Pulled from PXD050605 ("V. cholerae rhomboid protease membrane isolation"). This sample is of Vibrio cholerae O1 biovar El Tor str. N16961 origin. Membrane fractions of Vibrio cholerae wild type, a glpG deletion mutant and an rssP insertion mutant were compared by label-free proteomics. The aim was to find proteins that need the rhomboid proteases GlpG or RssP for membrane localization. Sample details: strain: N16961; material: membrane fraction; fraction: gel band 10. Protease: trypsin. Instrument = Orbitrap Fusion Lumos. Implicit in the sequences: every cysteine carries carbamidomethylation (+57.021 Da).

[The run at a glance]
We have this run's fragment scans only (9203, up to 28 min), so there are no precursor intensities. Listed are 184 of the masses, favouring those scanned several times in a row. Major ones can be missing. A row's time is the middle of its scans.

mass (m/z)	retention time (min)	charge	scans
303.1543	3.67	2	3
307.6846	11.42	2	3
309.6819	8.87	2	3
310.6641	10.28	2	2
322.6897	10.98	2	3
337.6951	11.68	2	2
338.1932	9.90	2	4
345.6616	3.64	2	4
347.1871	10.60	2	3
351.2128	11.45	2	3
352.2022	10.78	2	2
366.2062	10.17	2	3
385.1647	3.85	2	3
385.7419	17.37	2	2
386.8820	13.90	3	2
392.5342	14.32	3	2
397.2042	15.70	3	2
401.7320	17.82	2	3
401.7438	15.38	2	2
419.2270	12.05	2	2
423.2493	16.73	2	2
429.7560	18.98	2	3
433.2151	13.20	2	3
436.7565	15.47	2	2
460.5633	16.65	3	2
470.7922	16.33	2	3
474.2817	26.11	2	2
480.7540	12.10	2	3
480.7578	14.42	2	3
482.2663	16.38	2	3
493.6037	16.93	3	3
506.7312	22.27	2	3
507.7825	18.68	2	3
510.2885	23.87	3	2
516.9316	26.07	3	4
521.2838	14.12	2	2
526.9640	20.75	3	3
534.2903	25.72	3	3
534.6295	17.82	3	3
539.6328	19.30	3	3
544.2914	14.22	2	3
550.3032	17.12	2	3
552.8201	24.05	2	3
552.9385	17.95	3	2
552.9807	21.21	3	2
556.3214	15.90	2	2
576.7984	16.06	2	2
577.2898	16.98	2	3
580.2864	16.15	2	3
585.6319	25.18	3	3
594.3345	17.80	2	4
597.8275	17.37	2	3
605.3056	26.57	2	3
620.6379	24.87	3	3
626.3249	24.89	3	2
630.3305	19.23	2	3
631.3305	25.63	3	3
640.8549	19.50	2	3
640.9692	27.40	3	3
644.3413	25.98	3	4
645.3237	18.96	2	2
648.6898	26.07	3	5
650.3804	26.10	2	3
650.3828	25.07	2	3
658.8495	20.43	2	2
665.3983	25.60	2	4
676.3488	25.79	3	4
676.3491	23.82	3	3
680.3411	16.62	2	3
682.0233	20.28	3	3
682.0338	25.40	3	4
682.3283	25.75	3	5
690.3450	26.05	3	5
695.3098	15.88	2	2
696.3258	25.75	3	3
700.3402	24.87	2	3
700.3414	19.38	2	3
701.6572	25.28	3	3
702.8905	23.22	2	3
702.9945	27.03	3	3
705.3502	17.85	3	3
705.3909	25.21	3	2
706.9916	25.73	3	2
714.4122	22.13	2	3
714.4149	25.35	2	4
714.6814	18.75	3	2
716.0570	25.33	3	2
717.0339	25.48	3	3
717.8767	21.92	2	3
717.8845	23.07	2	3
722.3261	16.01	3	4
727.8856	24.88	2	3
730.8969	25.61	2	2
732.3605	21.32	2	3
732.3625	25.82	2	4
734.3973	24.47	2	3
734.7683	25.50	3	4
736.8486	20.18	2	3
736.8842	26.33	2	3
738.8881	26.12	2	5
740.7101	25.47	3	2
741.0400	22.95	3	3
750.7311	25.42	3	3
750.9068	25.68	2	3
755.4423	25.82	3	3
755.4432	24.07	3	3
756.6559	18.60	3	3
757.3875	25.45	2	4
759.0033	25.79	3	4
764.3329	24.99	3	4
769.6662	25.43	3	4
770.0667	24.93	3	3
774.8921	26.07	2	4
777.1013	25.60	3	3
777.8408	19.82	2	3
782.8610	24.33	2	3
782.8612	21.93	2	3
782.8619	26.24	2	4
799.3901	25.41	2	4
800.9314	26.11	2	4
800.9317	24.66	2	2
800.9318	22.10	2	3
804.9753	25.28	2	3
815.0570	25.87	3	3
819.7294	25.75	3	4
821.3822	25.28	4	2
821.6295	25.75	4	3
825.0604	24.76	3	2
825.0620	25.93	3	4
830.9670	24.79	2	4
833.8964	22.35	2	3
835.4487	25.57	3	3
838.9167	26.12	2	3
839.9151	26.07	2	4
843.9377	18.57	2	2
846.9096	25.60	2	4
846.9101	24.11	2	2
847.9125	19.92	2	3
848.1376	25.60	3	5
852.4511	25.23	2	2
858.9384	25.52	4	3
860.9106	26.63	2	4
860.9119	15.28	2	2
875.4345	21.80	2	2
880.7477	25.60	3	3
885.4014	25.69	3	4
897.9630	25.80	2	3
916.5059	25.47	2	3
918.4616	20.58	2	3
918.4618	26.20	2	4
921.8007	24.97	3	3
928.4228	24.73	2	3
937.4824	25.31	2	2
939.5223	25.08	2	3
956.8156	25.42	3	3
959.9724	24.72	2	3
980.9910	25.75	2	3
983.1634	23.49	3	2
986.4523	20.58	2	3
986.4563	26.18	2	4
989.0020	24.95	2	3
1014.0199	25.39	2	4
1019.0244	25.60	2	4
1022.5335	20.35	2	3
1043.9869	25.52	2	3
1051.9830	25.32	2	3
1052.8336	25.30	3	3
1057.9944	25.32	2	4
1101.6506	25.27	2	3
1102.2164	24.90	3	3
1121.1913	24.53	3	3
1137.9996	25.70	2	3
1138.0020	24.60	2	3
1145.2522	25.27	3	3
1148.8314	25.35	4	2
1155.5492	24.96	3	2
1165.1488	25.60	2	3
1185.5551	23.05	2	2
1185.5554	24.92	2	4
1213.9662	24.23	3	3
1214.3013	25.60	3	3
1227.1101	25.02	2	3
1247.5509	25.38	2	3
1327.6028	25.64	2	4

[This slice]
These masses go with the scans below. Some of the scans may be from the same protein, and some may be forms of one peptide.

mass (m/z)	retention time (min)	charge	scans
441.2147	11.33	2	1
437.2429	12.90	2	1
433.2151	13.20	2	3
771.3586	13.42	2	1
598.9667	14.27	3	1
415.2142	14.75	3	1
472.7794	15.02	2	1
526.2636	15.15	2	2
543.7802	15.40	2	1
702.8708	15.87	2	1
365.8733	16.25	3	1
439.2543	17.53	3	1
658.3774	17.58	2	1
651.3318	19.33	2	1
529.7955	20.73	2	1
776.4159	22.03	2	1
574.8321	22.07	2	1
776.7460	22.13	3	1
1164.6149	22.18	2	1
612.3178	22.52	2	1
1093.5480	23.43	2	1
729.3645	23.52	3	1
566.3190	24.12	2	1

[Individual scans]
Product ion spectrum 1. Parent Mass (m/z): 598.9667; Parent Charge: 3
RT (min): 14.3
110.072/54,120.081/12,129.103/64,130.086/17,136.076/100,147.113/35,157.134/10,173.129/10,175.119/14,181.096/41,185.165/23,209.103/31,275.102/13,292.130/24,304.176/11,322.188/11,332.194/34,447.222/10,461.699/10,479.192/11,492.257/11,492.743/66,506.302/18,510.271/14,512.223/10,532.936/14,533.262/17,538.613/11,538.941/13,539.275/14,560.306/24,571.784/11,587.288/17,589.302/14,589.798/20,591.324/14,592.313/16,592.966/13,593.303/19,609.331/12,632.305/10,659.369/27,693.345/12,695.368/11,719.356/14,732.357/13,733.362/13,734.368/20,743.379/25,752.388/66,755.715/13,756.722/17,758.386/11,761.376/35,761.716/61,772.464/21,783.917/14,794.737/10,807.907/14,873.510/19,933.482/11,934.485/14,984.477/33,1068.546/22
Suggested sequence: YQGGHNAGHTLVIDGQK
Probability: 99%
Marked peaks: {"immonium Y": 136.08, "y15++": 752.39, "y1-H2O": 129.10, "immonium H": 110.07, "y1": 147.11, "y3": 332.19, "y6": 659.37, "y15-H2O++": 743.38, "y5": 560.31, "b2": 292.13, "y7": 772.46, "y8": 873.51, "precursor-H2O+++ isotope": 593.30, "y1-NH3": 130.09, "y16-NH3++": 807.91, "b14++": 732.36, "b2-NH3": 275.10, "precursor-H2O+++": 592.97, "y13++": 695.37, "y4": 447.22, "b9++": 461.70, "b10++": 512.22}

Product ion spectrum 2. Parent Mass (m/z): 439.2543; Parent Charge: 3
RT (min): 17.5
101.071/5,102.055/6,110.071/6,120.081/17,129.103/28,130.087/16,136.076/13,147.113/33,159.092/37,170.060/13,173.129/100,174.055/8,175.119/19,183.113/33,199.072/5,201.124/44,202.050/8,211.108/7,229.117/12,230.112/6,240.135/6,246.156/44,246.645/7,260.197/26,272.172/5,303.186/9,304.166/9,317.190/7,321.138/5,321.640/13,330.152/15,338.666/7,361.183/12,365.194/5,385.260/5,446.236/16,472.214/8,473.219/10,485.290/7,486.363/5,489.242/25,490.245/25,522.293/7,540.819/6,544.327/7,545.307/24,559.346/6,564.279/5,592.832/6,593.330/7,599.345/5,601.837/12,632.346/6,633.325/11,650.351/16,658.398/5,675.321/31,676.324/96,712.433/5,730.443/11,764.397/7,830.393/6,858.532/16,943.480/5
Suggested sequence: LDTQKEDLLLK
Probability: 99%
Marked peaks: {"a2": 201.12, "y1": 147.11, "y1-H2O": 129.10, "y2": 260.20, "y1-NH3": 130.09, "y7": 858.53, "y10++": 601.84, "b2": 229.12, "y6": 730.44, "y8-NH3++": 485.29, "y9++": 544.33, "y10-NH3++": 593.33, "b2-H2O": 211.11, "y10-H2O++": 592.83, "immonium E": 102.06, "b7": 830.39, "immonium Q": 101.07, "b8": 943.48, "y6-H2O": 712.43, "y4": 486.36}

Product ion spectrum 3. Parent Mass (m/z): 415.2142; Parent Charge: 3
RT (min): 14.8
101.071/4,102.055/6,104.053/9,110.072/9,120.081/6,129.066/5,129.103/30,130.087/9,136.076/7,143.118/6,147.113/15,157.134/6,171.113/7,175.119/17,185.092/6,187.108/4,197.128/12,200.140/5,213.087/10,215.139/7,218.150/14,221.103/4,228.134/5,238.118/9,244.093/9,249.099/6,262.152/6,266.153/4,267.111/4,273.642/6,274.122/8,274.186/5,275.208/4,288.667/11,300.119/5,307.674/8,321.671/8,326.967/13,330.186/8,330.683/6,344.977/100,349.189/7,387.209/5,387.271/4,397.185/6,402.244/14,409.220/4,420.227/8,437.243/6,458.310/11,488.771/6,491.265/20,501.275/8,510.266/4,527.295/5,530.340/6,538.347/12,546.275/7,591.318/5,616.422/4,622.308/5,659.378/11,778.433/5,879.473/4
Suggested sequence: EHKNLMAAMAK
Probability: 99%
Marked peaks: {"y1-H2O": 129.10, "y5": 491.27, "y1": 147.11, "y2": 218.15, "immonium M": 104.05, "immonium H": 110.07, "y1-NH3": 130.09, "y4": 420.23, "y3": 349.19, "b2-H2O": 249.10, "a1": 102.06, "y6": 622.31, "y2-H2O": 200.14, "b2": 267.11}

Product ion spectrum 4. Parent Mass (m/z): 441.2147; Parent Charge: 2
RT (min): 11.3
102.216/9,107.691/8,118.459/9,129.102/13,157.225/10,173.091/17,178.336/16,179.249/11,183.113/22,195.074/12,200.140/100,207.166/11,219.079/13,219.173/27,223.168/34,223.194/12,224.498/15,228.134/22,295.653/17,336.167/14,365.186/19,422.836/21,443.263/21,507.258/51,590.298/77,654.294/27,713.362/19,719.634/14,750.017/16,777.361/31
Suggested sequence: NLM[+15.9949]AAM[+15.9949]AK
Probability: 90%
Marked peaks: {"a2": 200.14, "y6-CH4SO": 590.30, "y5": 507.26, "y6": 654.29, "b2": 228.13, "y5-CH4SO": 443.26, "y3": 365.19, "y1-H2O": 129.10}

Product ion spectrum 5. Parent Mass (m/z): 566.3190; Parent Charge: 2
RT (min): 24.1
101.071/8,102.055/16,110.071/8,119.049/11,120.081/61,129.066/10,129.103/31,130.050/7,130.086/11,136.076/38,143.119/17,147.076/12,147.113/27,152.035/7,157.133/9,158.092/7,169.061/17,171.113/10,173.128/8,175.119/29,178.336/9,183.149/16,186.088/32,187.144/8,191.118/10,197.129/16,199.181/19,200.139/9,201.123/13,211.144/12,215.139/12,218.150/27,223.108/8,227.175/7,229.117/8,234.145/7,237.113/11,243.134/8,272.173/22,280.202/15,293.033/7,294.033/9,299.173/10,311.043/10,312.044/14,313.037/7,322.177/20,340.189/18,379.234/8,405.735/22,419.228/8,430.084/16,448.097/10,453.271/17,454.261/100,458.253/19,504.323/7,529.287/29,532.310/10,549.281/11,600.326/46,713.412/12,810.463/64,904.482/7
Suggested sequence: [-17.0265]-QLPPLAAWPR
Probability: 99%
Marked peaks: {"y8++": 454.26, "y7": 810.46, "y5": 600.33, "y1": 175.12, "y4": 529.29, "y7++": 405.74, "y2": 272.17, "b3": 322.18, "y3": 458.25, "a2": 197.13, "y6": 713.41, "b5": 532.31, "immonium Q": 101.07, "b4": 419.23, "int PPLA": 379.23, "y1-NH3": 158.09}

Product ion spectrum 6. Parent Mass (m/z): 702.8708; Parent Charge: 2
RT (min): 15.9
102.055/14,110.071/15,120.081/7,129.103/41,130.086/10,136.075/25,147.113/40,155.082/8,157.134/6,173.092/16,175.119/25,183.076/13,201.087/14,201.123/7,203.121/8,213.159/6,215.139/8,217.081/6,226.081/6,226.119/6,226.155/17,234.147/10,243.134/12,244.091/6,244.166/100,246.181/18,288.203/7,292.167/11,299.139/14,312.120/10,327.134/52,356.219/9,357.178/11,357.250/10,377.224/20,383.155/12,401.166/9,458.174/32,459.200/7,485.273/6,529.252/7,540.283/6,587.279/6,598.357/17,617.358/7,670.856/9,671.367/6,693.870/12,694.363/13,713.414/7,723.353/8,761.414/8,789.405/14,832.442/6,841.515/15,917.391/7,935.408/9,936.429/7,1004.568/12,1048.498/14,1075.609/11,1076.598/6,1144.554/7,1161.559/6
Suggested sequence: EAEAYKNEILPK
Probability: 99%
Marked peaks: {"y2": 244.17, "y1-H2O": 129.10, "y1": 147.11, "immonium Y": 136.08, "y2-H2O": 226.16, "a2": 173.09, "y7": 841.52, "a1": 102.06, "b2": 201.09, "b9": 1048.50, "b2-H2O": 183.08, "precursor-NH3++": 694.36, "int EI": 243.13, "y8": 1004.57, "b4-H2O": 383.16, "precursor-H2O++": 693.87, "y9": 1075.61, "int NEI": 357.18, "int YK": 292.17, "y3": 357.25, "b3-H2O": 312.12, "y1-NH3": 130.09, "b8": 935.41, "int EIL": 356.22, "b4": 401.17, "int EI-CO": 215.14, "y6": 713.41, "b10-NH3": 1144.55, "b8-H2O": 917.39, "b8-H2O++": 459.20, "int NE": 244.09, "b10": 1161.56, "int KNEI": 485.27, "int NE-H2O": 226.08}

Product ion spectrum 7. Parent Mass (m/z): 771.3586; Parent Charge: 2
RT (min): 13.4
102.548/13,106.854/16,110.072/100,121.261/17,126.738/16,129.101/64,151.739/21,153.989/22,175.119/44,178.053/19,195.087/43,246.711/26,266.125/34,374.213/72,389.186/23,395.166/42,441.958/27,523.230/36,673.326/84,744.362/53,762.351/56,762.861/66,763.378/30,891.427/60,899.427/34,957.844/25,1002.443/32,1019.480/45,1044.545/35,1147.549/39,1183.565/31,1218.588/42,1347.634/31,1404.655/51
Suggested sequence: HGEAQQFAPSDAQR
Probability: 99%
Marked peaks: {"immonium H": 110.07, "y6": 673.33, "y3": 374.21, "y8": 891.43, "precursor-H2O++": 762.35, "y7": 744.36, "y13": 1404.66, "y9": 1019.48, "y1": 175.12, "b2": 195.09, "b4": 395.17, "y11": 1218.59, "y10": 1147.55, "b5": 523.23, "y12": 1347.63}

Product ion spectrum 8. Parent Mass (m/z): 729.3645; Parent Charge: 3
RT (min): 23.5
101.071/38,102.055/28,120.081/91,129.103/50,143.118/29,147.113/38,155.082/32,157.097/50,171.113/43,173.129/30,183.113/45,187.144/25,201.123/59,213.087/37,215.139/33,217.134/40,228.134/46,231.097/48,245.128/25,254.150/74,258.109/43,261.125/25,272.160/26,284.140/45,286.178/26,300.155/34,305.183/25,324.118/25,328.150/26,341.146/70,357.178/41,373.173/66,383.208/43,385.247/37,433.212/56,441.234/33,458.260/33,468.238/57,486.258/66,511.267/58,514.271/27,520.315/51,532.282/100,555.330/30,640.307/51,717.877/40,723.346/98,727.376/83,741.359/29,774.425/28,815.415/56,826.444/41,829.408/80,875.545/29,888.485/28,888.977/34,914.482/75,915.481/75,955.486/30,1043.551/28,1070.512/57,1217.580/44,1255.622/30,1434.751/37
Suggested sequence: VGAGPFPTELFDEVGDHLGTK
Probability: 99%
Marked peaks: {"immonium F": 120.08, "b8": 727.38, "y15++": 829.41, "int LGT-H2O": 254.15, "y4-NH3++": 201.12, "b6-H2O": 511.27, "y10": 1070.51, "b2": 157.10, "a2": 129.10, "b3": 228.13, "y11": 1217.58, "y8": 826.44, "y1": 147.11, "int PTEL": 441.23, "y9": 955.49, "y5": 555.33, "immonium E": 102.06, "int LGT": 272.16, "int PTE": 328.15, "y3": 305.18}

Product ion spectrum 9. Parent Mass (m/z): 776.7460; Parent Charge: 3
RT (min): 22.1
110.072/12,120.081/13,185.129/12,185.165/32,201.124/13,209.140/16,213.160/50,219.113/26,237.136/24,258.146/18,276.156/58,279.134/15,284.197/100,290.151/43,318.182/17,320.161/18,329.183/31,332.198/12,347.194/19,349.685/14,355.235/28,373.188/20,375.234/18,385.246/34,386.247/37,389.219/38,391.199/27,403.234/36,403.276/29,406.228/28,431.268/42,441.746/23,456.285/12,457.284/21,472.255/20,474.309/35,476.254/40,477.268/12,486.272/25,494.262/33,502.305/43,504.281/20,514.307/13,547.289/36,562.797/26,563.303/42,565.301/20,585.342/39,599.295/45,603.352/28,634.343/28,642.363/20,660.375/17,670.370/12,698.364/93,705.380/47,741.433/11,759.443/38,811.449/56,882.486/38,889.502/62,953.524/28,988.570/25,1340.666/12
Suggested sequence: HVYAQVIAANGSEVIAAASTVEK
Probability: 99%
Marked peaks: {"int VIA": 284.20, "b6": 698.36, "y9": 889.50, "y2": 276.16, "b7": 811.45, "y7": 705.38, "b5": 599.30, "y5": 563.30, "b8": 882.49, "y6": 634.34, "b7++": 406.23, "b9": 953.52, "int VIAA": 355.24, "b11++": 562.80, "y10": 988.57, "y10-NH3++": 486.27, "b2": 237.14, "b8++": 441.75, "y2-H2O": 258.15, "a2": 209.14, "b6++": 349.69, "b9++": 477.27, "a6": 670.37, "immonium H": 110.07, "b13": 1340.67}

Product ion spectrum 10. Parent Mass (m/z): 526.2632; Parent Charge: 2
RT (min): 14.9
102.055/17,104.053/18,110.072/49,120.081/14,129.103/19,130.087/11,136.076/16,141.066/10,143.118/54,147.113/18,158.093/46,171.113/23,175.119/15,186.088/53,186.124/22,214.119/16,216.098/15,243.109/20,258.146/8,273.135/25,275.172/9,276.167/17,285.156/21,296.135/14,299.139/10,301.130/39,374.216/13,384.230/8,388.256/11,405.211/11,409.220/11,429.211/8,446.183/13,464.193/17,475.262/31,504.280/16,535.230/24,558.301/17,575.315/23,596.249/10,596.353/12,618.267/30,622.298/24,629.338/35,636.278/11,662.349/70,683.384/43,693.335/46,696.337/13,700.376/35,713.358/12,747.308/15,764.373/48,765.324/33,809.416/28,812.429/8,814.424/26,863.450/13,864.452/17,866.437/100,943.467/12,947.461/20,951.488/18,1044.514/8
Suggested sequence: NAGFSAVETR
Probability: 99%
Marked peaks: {"y8": 866.44, "y6": 662.35, "b2": 186.09, "a2": 158.09, "y7": 809.42, "y5": 575.32, "b3": 243.11, "immonium E": 102.06, "y2": 276.17, "y4": 504.28, "y1": 175.12, "immonium F": 120.08, "y3": 405.21, "int SAV": 258.15}
Another precursor seems to contribute: HYYATEMSAHIQK, charge 3, m/z 526.92; its peaks: y1 147.11, y2 275.17, b2 301.13, y3 388.26, b3 464.19, b4 535.23, y5 596.35, b5 636.28, y6 683.38, b6 765.32, y7 814.42, y8 943.47, y9 1044.51

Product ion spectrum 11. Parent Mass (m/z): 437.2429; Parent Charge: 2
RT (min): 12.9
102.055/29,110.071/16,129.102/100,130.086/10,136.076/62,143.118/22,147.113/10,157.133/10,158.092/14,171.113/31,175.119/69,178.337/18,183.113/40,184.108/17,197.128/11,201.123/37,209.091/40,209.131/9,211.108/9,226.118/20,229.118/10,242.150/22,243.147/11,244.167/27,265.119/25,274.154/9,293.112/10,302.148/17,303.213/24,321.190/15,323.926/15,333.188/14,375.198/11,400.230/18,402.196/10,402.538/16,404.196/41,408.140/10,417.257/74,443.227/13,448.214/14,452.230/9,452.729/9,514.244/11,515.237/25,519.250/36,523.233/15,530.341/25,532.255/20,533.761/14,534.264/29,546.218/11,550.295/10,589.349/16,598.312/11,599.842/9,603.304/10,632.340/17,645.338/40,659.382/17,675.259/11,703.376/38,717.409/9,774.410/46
Suggested sequence: VAALADSAR
Probability: 99%
Marked peaks: {"y1": 175.12, "y8": 774.41, "y7": 703.38, "y5": 519.25, "b2": 171.11, "b3": 242.15, "a2": 143.12, "y6": 632.34, "y3": 333.19, "y1-NH3": 158.09, "y4": 448.21}

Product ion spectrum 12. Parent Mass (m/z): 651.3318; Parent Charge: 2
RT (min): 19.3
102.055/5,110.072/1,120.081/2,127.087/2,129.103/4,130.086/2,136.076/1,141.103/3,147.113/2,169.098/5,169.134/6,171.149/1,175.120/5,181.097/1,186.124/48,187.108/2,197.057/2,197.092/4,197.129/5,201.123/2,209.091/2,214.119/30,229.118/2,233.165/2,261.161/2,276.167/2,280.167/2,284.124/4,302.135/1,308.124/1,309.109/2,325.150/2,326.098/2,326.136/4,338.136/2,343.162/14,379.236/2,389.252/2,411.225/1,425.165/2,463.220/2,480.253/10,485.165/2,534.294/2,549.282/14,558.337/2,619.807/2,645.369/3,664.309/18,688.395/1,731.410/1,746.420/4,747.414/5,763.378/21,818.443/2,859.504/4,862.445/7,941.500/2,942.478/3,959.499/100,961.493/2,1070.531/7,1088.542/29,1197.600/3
Suggested sequence: NVEPVVDCLTR
Probability: 99%
Marked peaks: {"y8": 959.50, "a2": 186.12, "b2": 214.12, "y9": 1088.54, "y6": 763.38, "y5": 664.31, "b3": 343.16, "y4": 549.28, "y8++": 480.25, "y7": 862.45, "y9-H2O": 1070.53, "int PV-CO": 169.13, "int PV": 197.13, "y1": 175.12, "immonium E": 102.06, "b2-NH3": 197.09, "b3-NH3": 326.14, "y8-NH3": 942.48, "y2": 276.17, "int VE": 229.12, "b3-H2O": 325.15, "int VE-CO": 201.12, "y3": 389.25, "int PVVD": 411.23}

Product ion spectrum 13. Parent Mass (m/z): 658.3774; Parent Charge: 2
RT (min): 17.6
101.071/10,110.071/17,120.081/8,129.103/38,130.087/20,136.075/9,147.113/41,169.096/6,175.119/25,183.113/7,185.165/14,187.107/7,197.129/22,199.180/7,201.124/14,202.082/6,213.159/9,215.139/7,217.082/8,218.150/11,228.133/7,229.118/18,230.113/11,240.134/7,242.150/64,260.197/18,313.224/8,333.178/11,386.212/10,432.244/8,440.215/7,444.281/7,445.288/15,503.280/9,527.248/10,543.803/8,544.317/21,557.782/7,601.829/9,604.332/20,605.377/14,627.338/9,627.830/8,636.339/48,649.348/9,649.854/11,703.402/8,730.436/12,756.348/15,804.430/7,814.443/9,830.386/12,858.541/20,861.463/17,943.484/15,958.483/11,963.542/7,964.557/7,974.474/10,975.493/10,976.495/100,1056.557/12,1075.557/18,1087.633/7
The same neutral mass as scan 2, in a different charge state and at about the same time. Recurring here: scan 2's b7, b8, y1, y2, y6, y7, y9++ and y10++.
Suggested sequence: LDTQKEDLLLK
Probability: 99%
Marked peaks: {"y1": 147.11, "y1-H2O": 129.10, "y9++": 544.32, "y7": 858.54, "y1-NH3": 130.09, "b2": 229.12, "y2": 260.20, "b8": 943.48, "a2": 201.12, "y6": 730.44, "b9": 1056.56, "b7": 830.39, "precursor-NH3++": 649.85, "immonium Q": 101.07, "y10++": 601.83, "b4-H2O": 440.22, "y9": 1087.63}
Another precursor seems to contribute: GALVNGTVTAVDAK, charge 2, m/z 658.36; its peaks: y2 218.15, b3 242.15, y3 333.18, y4 432.24, y5 503.28, y6 604.33, y7 703.40, y9 861.46

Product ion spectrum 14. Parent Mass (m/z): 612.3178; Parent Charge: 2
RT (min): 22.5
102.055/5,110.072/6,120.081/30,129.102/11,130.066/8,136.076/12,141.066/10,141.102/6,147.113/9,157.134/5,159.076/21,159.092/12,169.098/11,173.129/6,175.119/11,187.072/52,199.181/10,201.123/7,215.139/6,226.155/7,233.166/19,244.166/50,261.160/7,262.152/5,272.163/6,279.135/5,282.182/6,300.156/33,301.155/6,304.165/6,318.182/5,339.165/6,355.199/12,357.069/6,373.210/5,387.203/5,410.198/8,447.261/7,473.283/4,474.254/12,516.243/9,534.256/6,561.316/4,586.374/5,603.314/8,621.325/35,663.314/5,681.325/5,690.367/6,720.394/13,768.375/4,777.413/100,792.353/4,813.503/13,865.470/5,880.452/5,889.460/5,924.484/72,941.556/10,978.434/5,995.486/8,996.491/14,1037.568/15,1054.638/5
Suggested sequence: GELFGVFTEPK
Probability: 99%
Marked peaks: {"y7": 777.41, "y8": 924.48, "b2": 187.07, "y2": 244.17, "y5": 621.33, "b3": 300.16, "immonium F": 120.08, "a2": 159.08, "int LF-CO": 233.17, "y9": 1037.57, "y6": 720.39, "y4": 474.25, "y3-H2O": 355.20, "y1-H2O": 129.10, "y1": 147.11, "b6": 603.31, "y2-H2O": 226.16, "int LF": 261.16, "int FGV": 304.17, "a3": 272.16, "immonium E": 102.06, "int LFG": 318.18, "y3": 373.21}

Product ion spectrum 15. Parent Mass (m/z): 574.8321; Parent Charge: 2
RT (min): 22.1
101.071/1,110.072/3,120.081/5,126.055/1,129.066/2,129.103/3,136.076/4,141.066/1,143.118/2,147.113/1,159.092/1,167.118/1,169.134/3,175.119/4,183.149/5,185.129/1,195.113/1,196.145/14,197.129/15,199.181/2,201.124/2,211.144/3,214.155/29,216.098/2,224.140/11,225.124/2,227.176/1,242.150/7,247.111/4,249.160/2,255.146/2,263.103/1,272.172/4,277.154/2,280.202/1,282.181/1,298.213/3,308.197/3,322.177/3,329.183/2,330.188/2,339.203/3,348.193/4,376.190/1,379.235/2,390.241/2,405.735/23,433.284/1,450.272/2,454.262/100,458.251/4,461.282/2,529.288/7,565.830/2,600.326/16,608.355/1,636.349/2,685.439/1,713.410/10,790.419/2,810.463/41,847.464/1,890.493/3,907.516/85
Against scan 5, this peptide measures about 17.03 Da heavier. Recurring here: that scan's y2, y3, y4, y5, y6, y7, y7++ and y8++. Shifted by that mass: scan 5's b3 to 339.20.
Suggested sequence: QLPPLAAWPR
Probability: 99%
Marked peaks: {"y8++": 454.26, "y8": 907.52, "y7": 810.46, "a2": 214.16, "y7++": 405.74, "y5": 600.33, "b2-H2O": 224.14, "y6": 713.41, "b2": 242.15, "y4": 529.29, "int LP-CO": 183.15, "y2": 272.17, "y3": 458.25, "y1": 175.12, "int LP": 211.14, "b3-NH3": 322.18, "y8-NH3": 890.49, "b3": 339.20, "int LPP": 308.20, "precursor-H2O++": 565.83, "int PPLAAW": 636.35, "y2-NH3": 255.15, "int PPLA": 379.24, "b2-NH3": 225.12, "int PPLAA": 450.27, "a1": 101.07, "int PLA": 282.18, "int LA": 185.13, "immonium W": 159.09, "int PP": 195.11, "int PP-CO": 167.12}

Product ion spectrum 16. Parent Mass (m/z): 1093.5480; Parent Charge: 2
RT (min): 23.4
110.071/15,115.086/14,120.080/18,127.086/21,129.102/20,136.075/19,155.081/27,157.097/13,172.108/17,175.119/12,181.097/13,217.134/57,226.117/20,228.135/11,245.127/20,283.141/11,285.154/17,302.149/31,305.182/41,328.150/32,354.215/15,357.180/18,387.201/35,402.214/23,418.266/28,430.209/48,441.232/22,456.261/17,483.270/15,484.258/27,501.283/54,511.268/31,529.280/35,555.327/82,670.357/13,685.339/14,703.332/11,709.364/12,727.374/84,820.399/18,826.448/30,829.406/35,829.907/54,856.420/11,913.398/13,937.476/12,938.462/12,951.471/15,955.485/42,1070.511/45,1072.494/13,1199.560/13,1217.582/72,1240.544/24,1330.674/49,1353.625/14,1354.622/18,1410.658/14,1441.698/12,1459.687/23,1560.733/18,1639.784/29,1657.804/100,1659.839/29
The same neutral mass as scan 8, at another charge and at about the same time. Shared peaks include scan 8's b8, y3, y5, y8, y9, y10, y11 and y15++.
Suggested sequence: VGAGPFPTELFDEVGDHLGTK
Probability: 90%
Marked peaks: {"y15": 1657.80, "b8": 727.37, "y5": 555.33, "y11": 1217.58, "int PF-CO": 217.13, "a6": 501.28, "y15++ isotope": 829.91, "y12": 1330.67, "y10": 1070.51, "y9": 955.49, "y3": 305.18, "b6": 529.28, "y15++": 829.41, "int PTE": 328.15, "b6-H2O": 511.27, "int GPF": 302.15, "y8": 826.45, "y15-H2O": 1639.78, "y4": 418.27, "int GP": 155.08, "b14": 1459.69, "int PTEL": 441.23, "int GP-CO": 127.09, "int PF": 245.13, "int AGP": 226.12, "a2": 129.10, "y14": 1560.73, "y15-H2O++": 820.40, "immonium F": 120.08, "b4": 285.15, "y17++": 951.47, "immonium H": 110.07, "y11-H2O": 1199.56, "y6": 670.36, "b2": 157.10, "b14-H2O": 1441.70, "b8-H2O": 709.36, "y9-NH3": 938.46, "y9-H2O": 937.48, "int PTELFD": 703.33, "int GAGP": 283.14, "b9": 856.42, "b3": 228.14}

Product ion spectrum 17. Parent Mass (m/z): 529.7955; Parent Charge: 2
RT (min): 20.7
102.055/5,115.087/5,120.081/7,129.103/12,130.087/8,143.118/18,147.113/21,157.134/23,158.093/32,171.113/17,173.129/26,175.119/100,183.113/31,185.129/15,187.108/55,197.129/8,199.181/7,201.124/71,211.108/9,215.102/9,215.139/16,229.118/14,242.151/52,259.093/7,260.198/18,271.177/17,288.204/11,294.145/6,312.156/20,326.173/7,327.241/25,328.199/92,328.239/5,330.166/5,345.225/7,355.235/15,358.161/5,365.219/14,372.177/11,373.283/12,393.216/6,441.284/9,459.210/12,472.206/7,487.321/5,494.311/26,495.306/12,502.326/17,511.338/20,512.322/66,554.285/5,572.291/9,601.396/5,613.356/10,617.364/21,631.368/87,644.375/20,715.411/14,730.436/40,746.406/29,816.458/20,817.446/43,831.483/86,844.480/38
Suggested sequence: AGLAESLELR
Probability: 99%
Marked peaks: {"y1": 175.12, "y4-H2O": 512.32, "b3": 242.15, "y7": 817.45, "y1-NH3": 158.09, "y6": 746.41, "y5": 617.36, "int ESL-H2O": 312.16, "y2-NH3": 271.18, "int ESLE": 459.21, "y2": 288.20, "int ESL": 330.17, "immonium E": 102.06}

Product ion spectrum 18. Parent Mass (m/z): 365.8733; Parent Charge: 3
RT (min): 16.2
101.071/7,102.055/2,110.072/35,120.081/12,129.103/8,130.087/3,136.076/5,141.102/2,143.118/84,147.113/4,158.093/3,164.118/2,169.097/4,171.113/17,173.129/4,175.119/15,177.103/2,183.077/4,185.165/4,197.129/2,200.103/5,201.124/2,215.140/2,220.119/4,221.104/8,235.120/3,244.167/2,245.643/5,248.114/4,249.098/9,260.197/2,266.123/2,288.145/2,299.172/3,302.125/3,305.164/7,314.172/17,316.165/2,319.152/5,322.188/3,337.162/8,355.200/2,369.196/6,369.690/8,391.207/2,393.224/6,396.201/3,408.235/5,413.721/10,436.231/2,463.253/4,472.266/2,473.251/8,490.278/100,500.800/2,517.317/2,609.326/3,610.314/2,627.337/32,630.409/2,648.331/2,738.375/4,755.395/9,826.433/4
Suggested sequence: GLVAQHPAFR
Probability: 99%
Marked peaks: {"y4": 490.28, "a2": 143.12, "immonium H": 110.07, "y5": 627.34, "y5++": 314.17, "b2": 171.11, "y1": 175.12, "immonium F": 120.08, "y7++": 413.72, "y6": 755.40, "y6-NH3++": 369.69, "int AQH": 337.16, "y4-NH3": 473.25, "immonium Q": 101.07, "y2-NH3": 305.16, "y3": 393.22, "y4++": 245.64, "int AQ": 200.10, "y8++": 463.25, "y7": 826.43, "int PA": 169.10, "y6-NH3": 738.38, "y2": 322.19, "int VAQ": 299.17, "int HP": 235.12, "y1-NH3": 158.09, "int PAF": 316.17, "int VAQH": 436.23, "y5-NH3": 610.31, "int PA-CO": 141.10, "int QH": 266.12, "y4-H2O": 472.27}

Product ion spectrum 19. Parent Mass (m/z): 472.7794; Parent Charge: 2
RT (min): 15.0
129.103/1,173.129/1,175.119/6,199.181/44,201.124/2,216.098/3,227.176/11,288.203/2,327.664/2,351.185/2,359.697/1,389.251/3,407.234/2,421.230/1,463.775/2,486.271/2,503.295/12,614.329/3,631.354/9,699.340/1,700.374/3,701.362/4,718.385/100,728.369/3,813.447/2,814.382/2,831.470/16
Suggested sequence: LLSQNTLR
Probability: 99%
Marked peaks: {"y6": 718.39, "a2": 199.18, "y7": 831.47, "y4": 503.30, "b2": 227.18, "y5": 631.35, "y1": 175.12, "y6-NH3": 701.36, "int SQ": 216.10, "y5-NH3": 614.33, "y3": 389.25, "y6-H2O": 700.37, "precursor-H2O++": 463.78, "y4-NH3": 486.27, "y6-NH3++": 351.19, "y7-H2O++": 407.23, "y2": 288.20, "int LS": 201.12, "y6++": 359.70, "int LS-CO": 173.13}

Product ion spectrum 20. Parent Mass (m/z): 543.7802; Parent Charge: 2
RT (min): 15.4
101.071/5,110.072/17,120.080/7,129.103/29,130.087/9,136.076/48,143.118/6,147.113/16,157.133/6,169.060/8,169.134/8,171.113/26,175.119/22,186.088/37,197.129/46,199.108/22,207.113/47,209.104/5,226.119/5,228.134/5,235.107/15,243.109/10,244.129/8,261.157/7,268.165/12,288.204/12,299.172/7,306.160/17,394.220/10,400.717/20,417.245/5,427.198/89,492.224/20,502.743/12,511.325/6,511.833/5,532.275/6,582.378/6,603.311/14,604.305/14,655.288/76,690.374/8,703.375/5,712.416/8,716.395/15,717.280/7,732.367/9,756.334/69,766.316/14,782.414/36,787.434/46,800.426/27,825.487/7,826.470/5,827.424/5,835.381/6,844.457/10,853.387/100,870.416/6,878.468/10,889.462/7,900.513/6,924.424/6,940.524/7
Suggested sequence: NQQIADLER
Probability: 90%
Marked peaks: {"y1": 175.12, "y6": 716.40, "y5": 603.31, "y7": 844.46, "b2": 243.11, "y4": 532.28, "y3": 417.25, "y7-NH3": 827.42, "immonium Q": 101.07}
Another precursor seems to contribute: YAPTYGEMR, charge 2, m/z 544.25; its peaks: b2 235.11, y2 306.16, y4 492.22, y5 655.29, y6 756.33, y7 853.39, y8 924.42

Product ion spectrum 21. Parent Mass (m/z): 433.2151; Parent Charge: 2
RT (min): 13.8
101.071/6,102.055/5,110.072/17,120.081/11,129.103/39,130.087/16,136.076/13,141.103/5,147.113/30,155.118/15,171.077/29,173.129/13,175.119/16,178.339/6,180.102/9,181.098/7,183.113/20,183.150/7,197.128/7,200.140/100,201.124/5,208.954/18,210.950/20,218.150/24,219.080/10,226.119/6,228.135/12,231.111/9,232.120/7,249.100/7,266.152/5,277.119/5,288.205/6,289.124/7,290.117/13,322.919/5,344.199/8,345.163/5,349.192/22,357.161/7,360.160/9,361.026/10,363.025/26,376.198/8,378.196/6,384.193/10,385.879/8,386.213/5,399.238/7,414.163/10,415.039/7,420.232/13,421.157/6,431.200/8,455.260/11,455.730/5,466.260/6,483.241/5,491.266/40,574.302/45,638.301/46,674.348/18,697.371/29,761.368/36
Relative to scan 4, the neutral mass is about 16.00 Da lighter. The peaks in common include that scan's b2. Shifted by that mass: scan 4's y3 to 349.19, y5 to 491.27, y6 to 638.30.
Suggested sequence: NLM[+15.9949]AAMAK
Probability: 99%
Marked peaks: {"a2": 200.14, "y6": 638.30, "y6-CH4SO": 574.30, "y5": 491.27, "y1-H2O": 129.10, "y1": 147.11, "y2": 218.15, "y3": 349.19, "y1-NH3": 130.09, "y4": 420.23, "int M[+15.9949]AA": 290.12, "b2": 228.14, "y7-CH4SO++": 344.20, "y7++": 376.20, "b3-H2O": 357.16, "int M[+15.9949]AAM": 421.16, "int AAMA": 345.16, "y2-NH3": 201.12}

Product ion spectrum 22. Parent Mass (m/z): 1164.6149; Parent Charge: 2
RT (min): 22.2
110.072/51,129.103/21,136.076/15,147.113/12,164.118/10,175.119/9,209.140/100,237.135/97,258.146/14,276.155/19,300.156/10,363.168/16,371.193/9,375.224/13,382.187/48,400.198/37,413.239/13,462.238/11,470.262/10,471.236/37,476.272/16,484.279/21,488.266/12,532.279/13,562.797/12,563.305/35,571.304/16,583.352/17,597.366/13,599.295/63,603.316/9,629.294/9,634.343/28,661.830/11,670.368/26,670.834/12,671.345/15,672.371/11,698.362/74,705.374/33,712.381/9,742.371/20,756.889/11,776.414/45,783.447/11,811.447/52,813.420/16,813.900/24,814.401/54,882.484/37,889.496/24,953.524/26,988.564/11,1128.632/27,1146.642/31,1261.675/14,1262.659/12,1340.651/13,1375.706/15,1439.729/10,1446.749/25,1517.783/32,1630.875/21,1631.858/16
Same neutral mass as scan 9, in a different charge state and at about the same time. Recurring here: that scan's b11++, b13, y2, y5, y6, y7, y9 and y10.
Suggested sequence: HVYAQVIAANGSEVIAAASTVEK
Probability: 99%
Marked peaks: {"a2": 209.14, "b2": 237.14, "b6": 698.36, "b5": 599.30, "b7": 811.45, "immonium H": 110.07, "b3-H2O": 382.19, "y8": 776.41, "b4": 471.24, "b3": 400.20, "b8": 882.48, "y5": 563.31, "y7": 705.37, "y16": 1517.78, "y6": 634.34, "b9": 953.52, "a6": 670.37, "y15": 1446.75, "y9": 889.50, "y1-H2O": 129.10, "y17": 1630.88, "y2": 276.16, "y4": 476.27, "int YAQ": 363.17, "y14": 1375.71, "immonium Y": 136.08, "y2-H2O": 258.15, "y13": 1261.68, "int EVIA": 413.24, "b13": 1340.65, "y3": 375.22, "b11++": 562.80, "y1": 147.11, "b13++": 670.83, "int VYAQ": 462.24, "a7": 783.45, "b13-H2O++": 661.83, "y10": 988.56, "b14": 1439.73}

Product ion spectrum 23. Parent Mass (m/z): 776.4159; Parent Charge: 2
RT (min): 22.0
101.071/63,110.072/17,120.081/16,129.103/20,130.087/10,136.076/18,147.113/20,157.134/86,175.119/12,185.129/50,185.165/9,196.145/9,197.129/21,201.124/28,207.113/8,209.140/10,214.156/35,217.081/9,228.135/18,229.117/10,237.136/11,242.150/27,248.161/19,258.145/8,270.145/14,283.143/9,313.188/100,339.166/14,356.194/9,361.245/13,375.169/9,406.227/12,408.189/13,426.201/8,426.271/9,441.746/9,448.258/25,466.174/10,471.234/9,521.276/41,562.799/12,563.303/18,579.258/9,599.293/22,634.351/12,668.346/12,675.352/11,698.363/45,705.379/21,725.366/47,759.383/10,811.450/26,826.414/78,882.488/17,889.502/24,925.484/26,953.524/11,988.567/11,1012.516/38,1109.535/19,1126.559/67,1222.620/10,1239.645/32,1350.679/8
Suggested sequence: AIQINSVTGFCLTK
Probability: 99%
Marked peaks: {"b3": 313.19, "a2": 157.13, "y7": 826.41, "y10": 1126.56, "immonium Q": 101.07, "b2": 185.13, "y6": 725.37, "y4": 521.28, "y9": 1012.52, "int IQ-CO": 214.16, "y11": 1239.65, "int VT": 201.12, "int IQ": 242.15, "y8": 925.48, "y1": 147.11, "y1-H2O": 129.10, "y2": 248.16, "y10-NH3": 1109.54, "int IN": 228.14, "immonium F": 120.08, "y3": 361.25, "y5": 668.35, "y12-H2O++": 675.35, "y1-NH3": 130.09, "int TGFC": 466.17, "y11-NH3": 1222.62, "b4": 426.27, "int CLT": 375.17, "int QIN": 356.19, "int VTG": 258.15, "y12-NH3": 1350.68}
Another precursor seems to contribute: HVYAQVIAANGSEVIAAASTVEK, charge 3, m/z 776.75; its peaks: b2 237.14, b4 471.23, y5 563.30, b5 599.29, b6 698.36, y7 705.38, b7 811.45, b8 882.49, y9 889.50, b9 953.52, y10 988.57

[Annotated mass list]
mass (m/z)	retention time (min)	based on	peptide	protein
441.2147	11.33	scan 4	NLM[+15.9949]AAM[+15.9949]AK	Sec translocon accessory complex subunit YajC (Q9KTY8)
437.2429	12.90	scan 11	VAALADSAR	rplR
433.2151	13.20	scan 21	NLM[+15.9949]AAMAK	Sec translocon accessory complex subunit YajC (Q9KTY8)
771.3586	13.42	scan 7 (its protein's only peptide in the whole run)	HGEAQQFAPSDAQR	Phosphohistidine phosphatase (Q9KQD0) (rests on one peptide)
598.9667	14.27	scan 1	YQGGHNAGHTLVIDGQK	purA
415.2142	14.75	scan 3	EHKNLMAAMAK	Sec translocon accessory complex subunit YajC (Q9KTY8)
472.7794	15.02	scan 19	LLSQNTLR	epsC
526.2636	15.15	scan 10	NAGFSAVETR	Methyltransferase, putative (Q9KLB4)
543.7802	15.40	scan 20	NQQIADLER	SH3b domain-containing protein (Q9KPC9)
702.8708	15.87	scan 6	EAEAYKNEILPK	hflK
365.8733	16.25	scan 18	GLVAQHPAFR	Methyltransferase, putative (Q9KLB4)
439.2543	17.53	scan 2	LDTQKEDLLLK	SH3b domain-containing protein (Q9KPC9)
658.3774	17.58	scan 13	LDTQKEDLLLK	SH3b domain-containing protein (Q9KPC9)
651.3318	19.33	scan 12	NVEPVVDCLTR	Methyltransferase, putative (Q9KLB4)
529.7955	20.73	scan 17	AGLAESLELR	SH3b domain-containing protein (Q9KPC9)
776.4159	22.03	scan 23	AIQINSVTGFCLTK	purA
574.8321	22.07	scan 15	QLPPLAAWPR	epsC
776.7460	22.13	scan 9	HVYAQVIAANGSEVIAAASTVEK	rplR
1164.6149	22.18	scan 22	HVYAQVIAANGSEVIAAASTVEK	rplR
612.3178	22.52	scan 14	GELFGVFTEPK	epsC
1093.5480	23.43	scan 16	VGAGPFPTELFDEVGDHLGTK	purA
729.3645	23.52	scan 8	VGAGPFPTELFDEVGDHLGTK	purA
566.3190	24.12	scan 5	[-17.0265]-QLPPLAAWPR	epsC

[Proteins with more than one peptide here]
- Scans 1, 8, 16 and 23: 3 peptides of Adenylosuccinate synthetase (purA, Q9KNX8). These scans cover residues 34-50, 274-294 and 319-332 of its 432 residues.
- Scans 2, 13, 17 and 20: 3 peptides of SH3b domain-containing protein (VC_2443, Q9KPC9). These scans cover residues 117-135 and 158-168 of its 202 residues.
- Scans 3, 4 and 21: 2 peptides of Sec translocon accessory complex subunit YajC (VC_0742, Q9KTY8). These scans cover residues 47-57 of its 110 residues.
- Scans 5, 14, 15 and 19: 3 peptides of Type II secretion system protein C (epsC, P45777). These scans cover residues 5-22 and 82-92 of its 305 residues.
- Scans 9, 11 and 22: 2 peptides of Large ribosomal subunit protein uL18 (rplR, Q9KP00). These scans cover residues 34-56 and 103-111 of its 117 residues.
- Scans 10, 12 and 18: 3 peptides of Methyltransferase, putative (VC_A0832, Q9KLB4). These scans cover residues 99-119 and 180-189 of its 210 residues.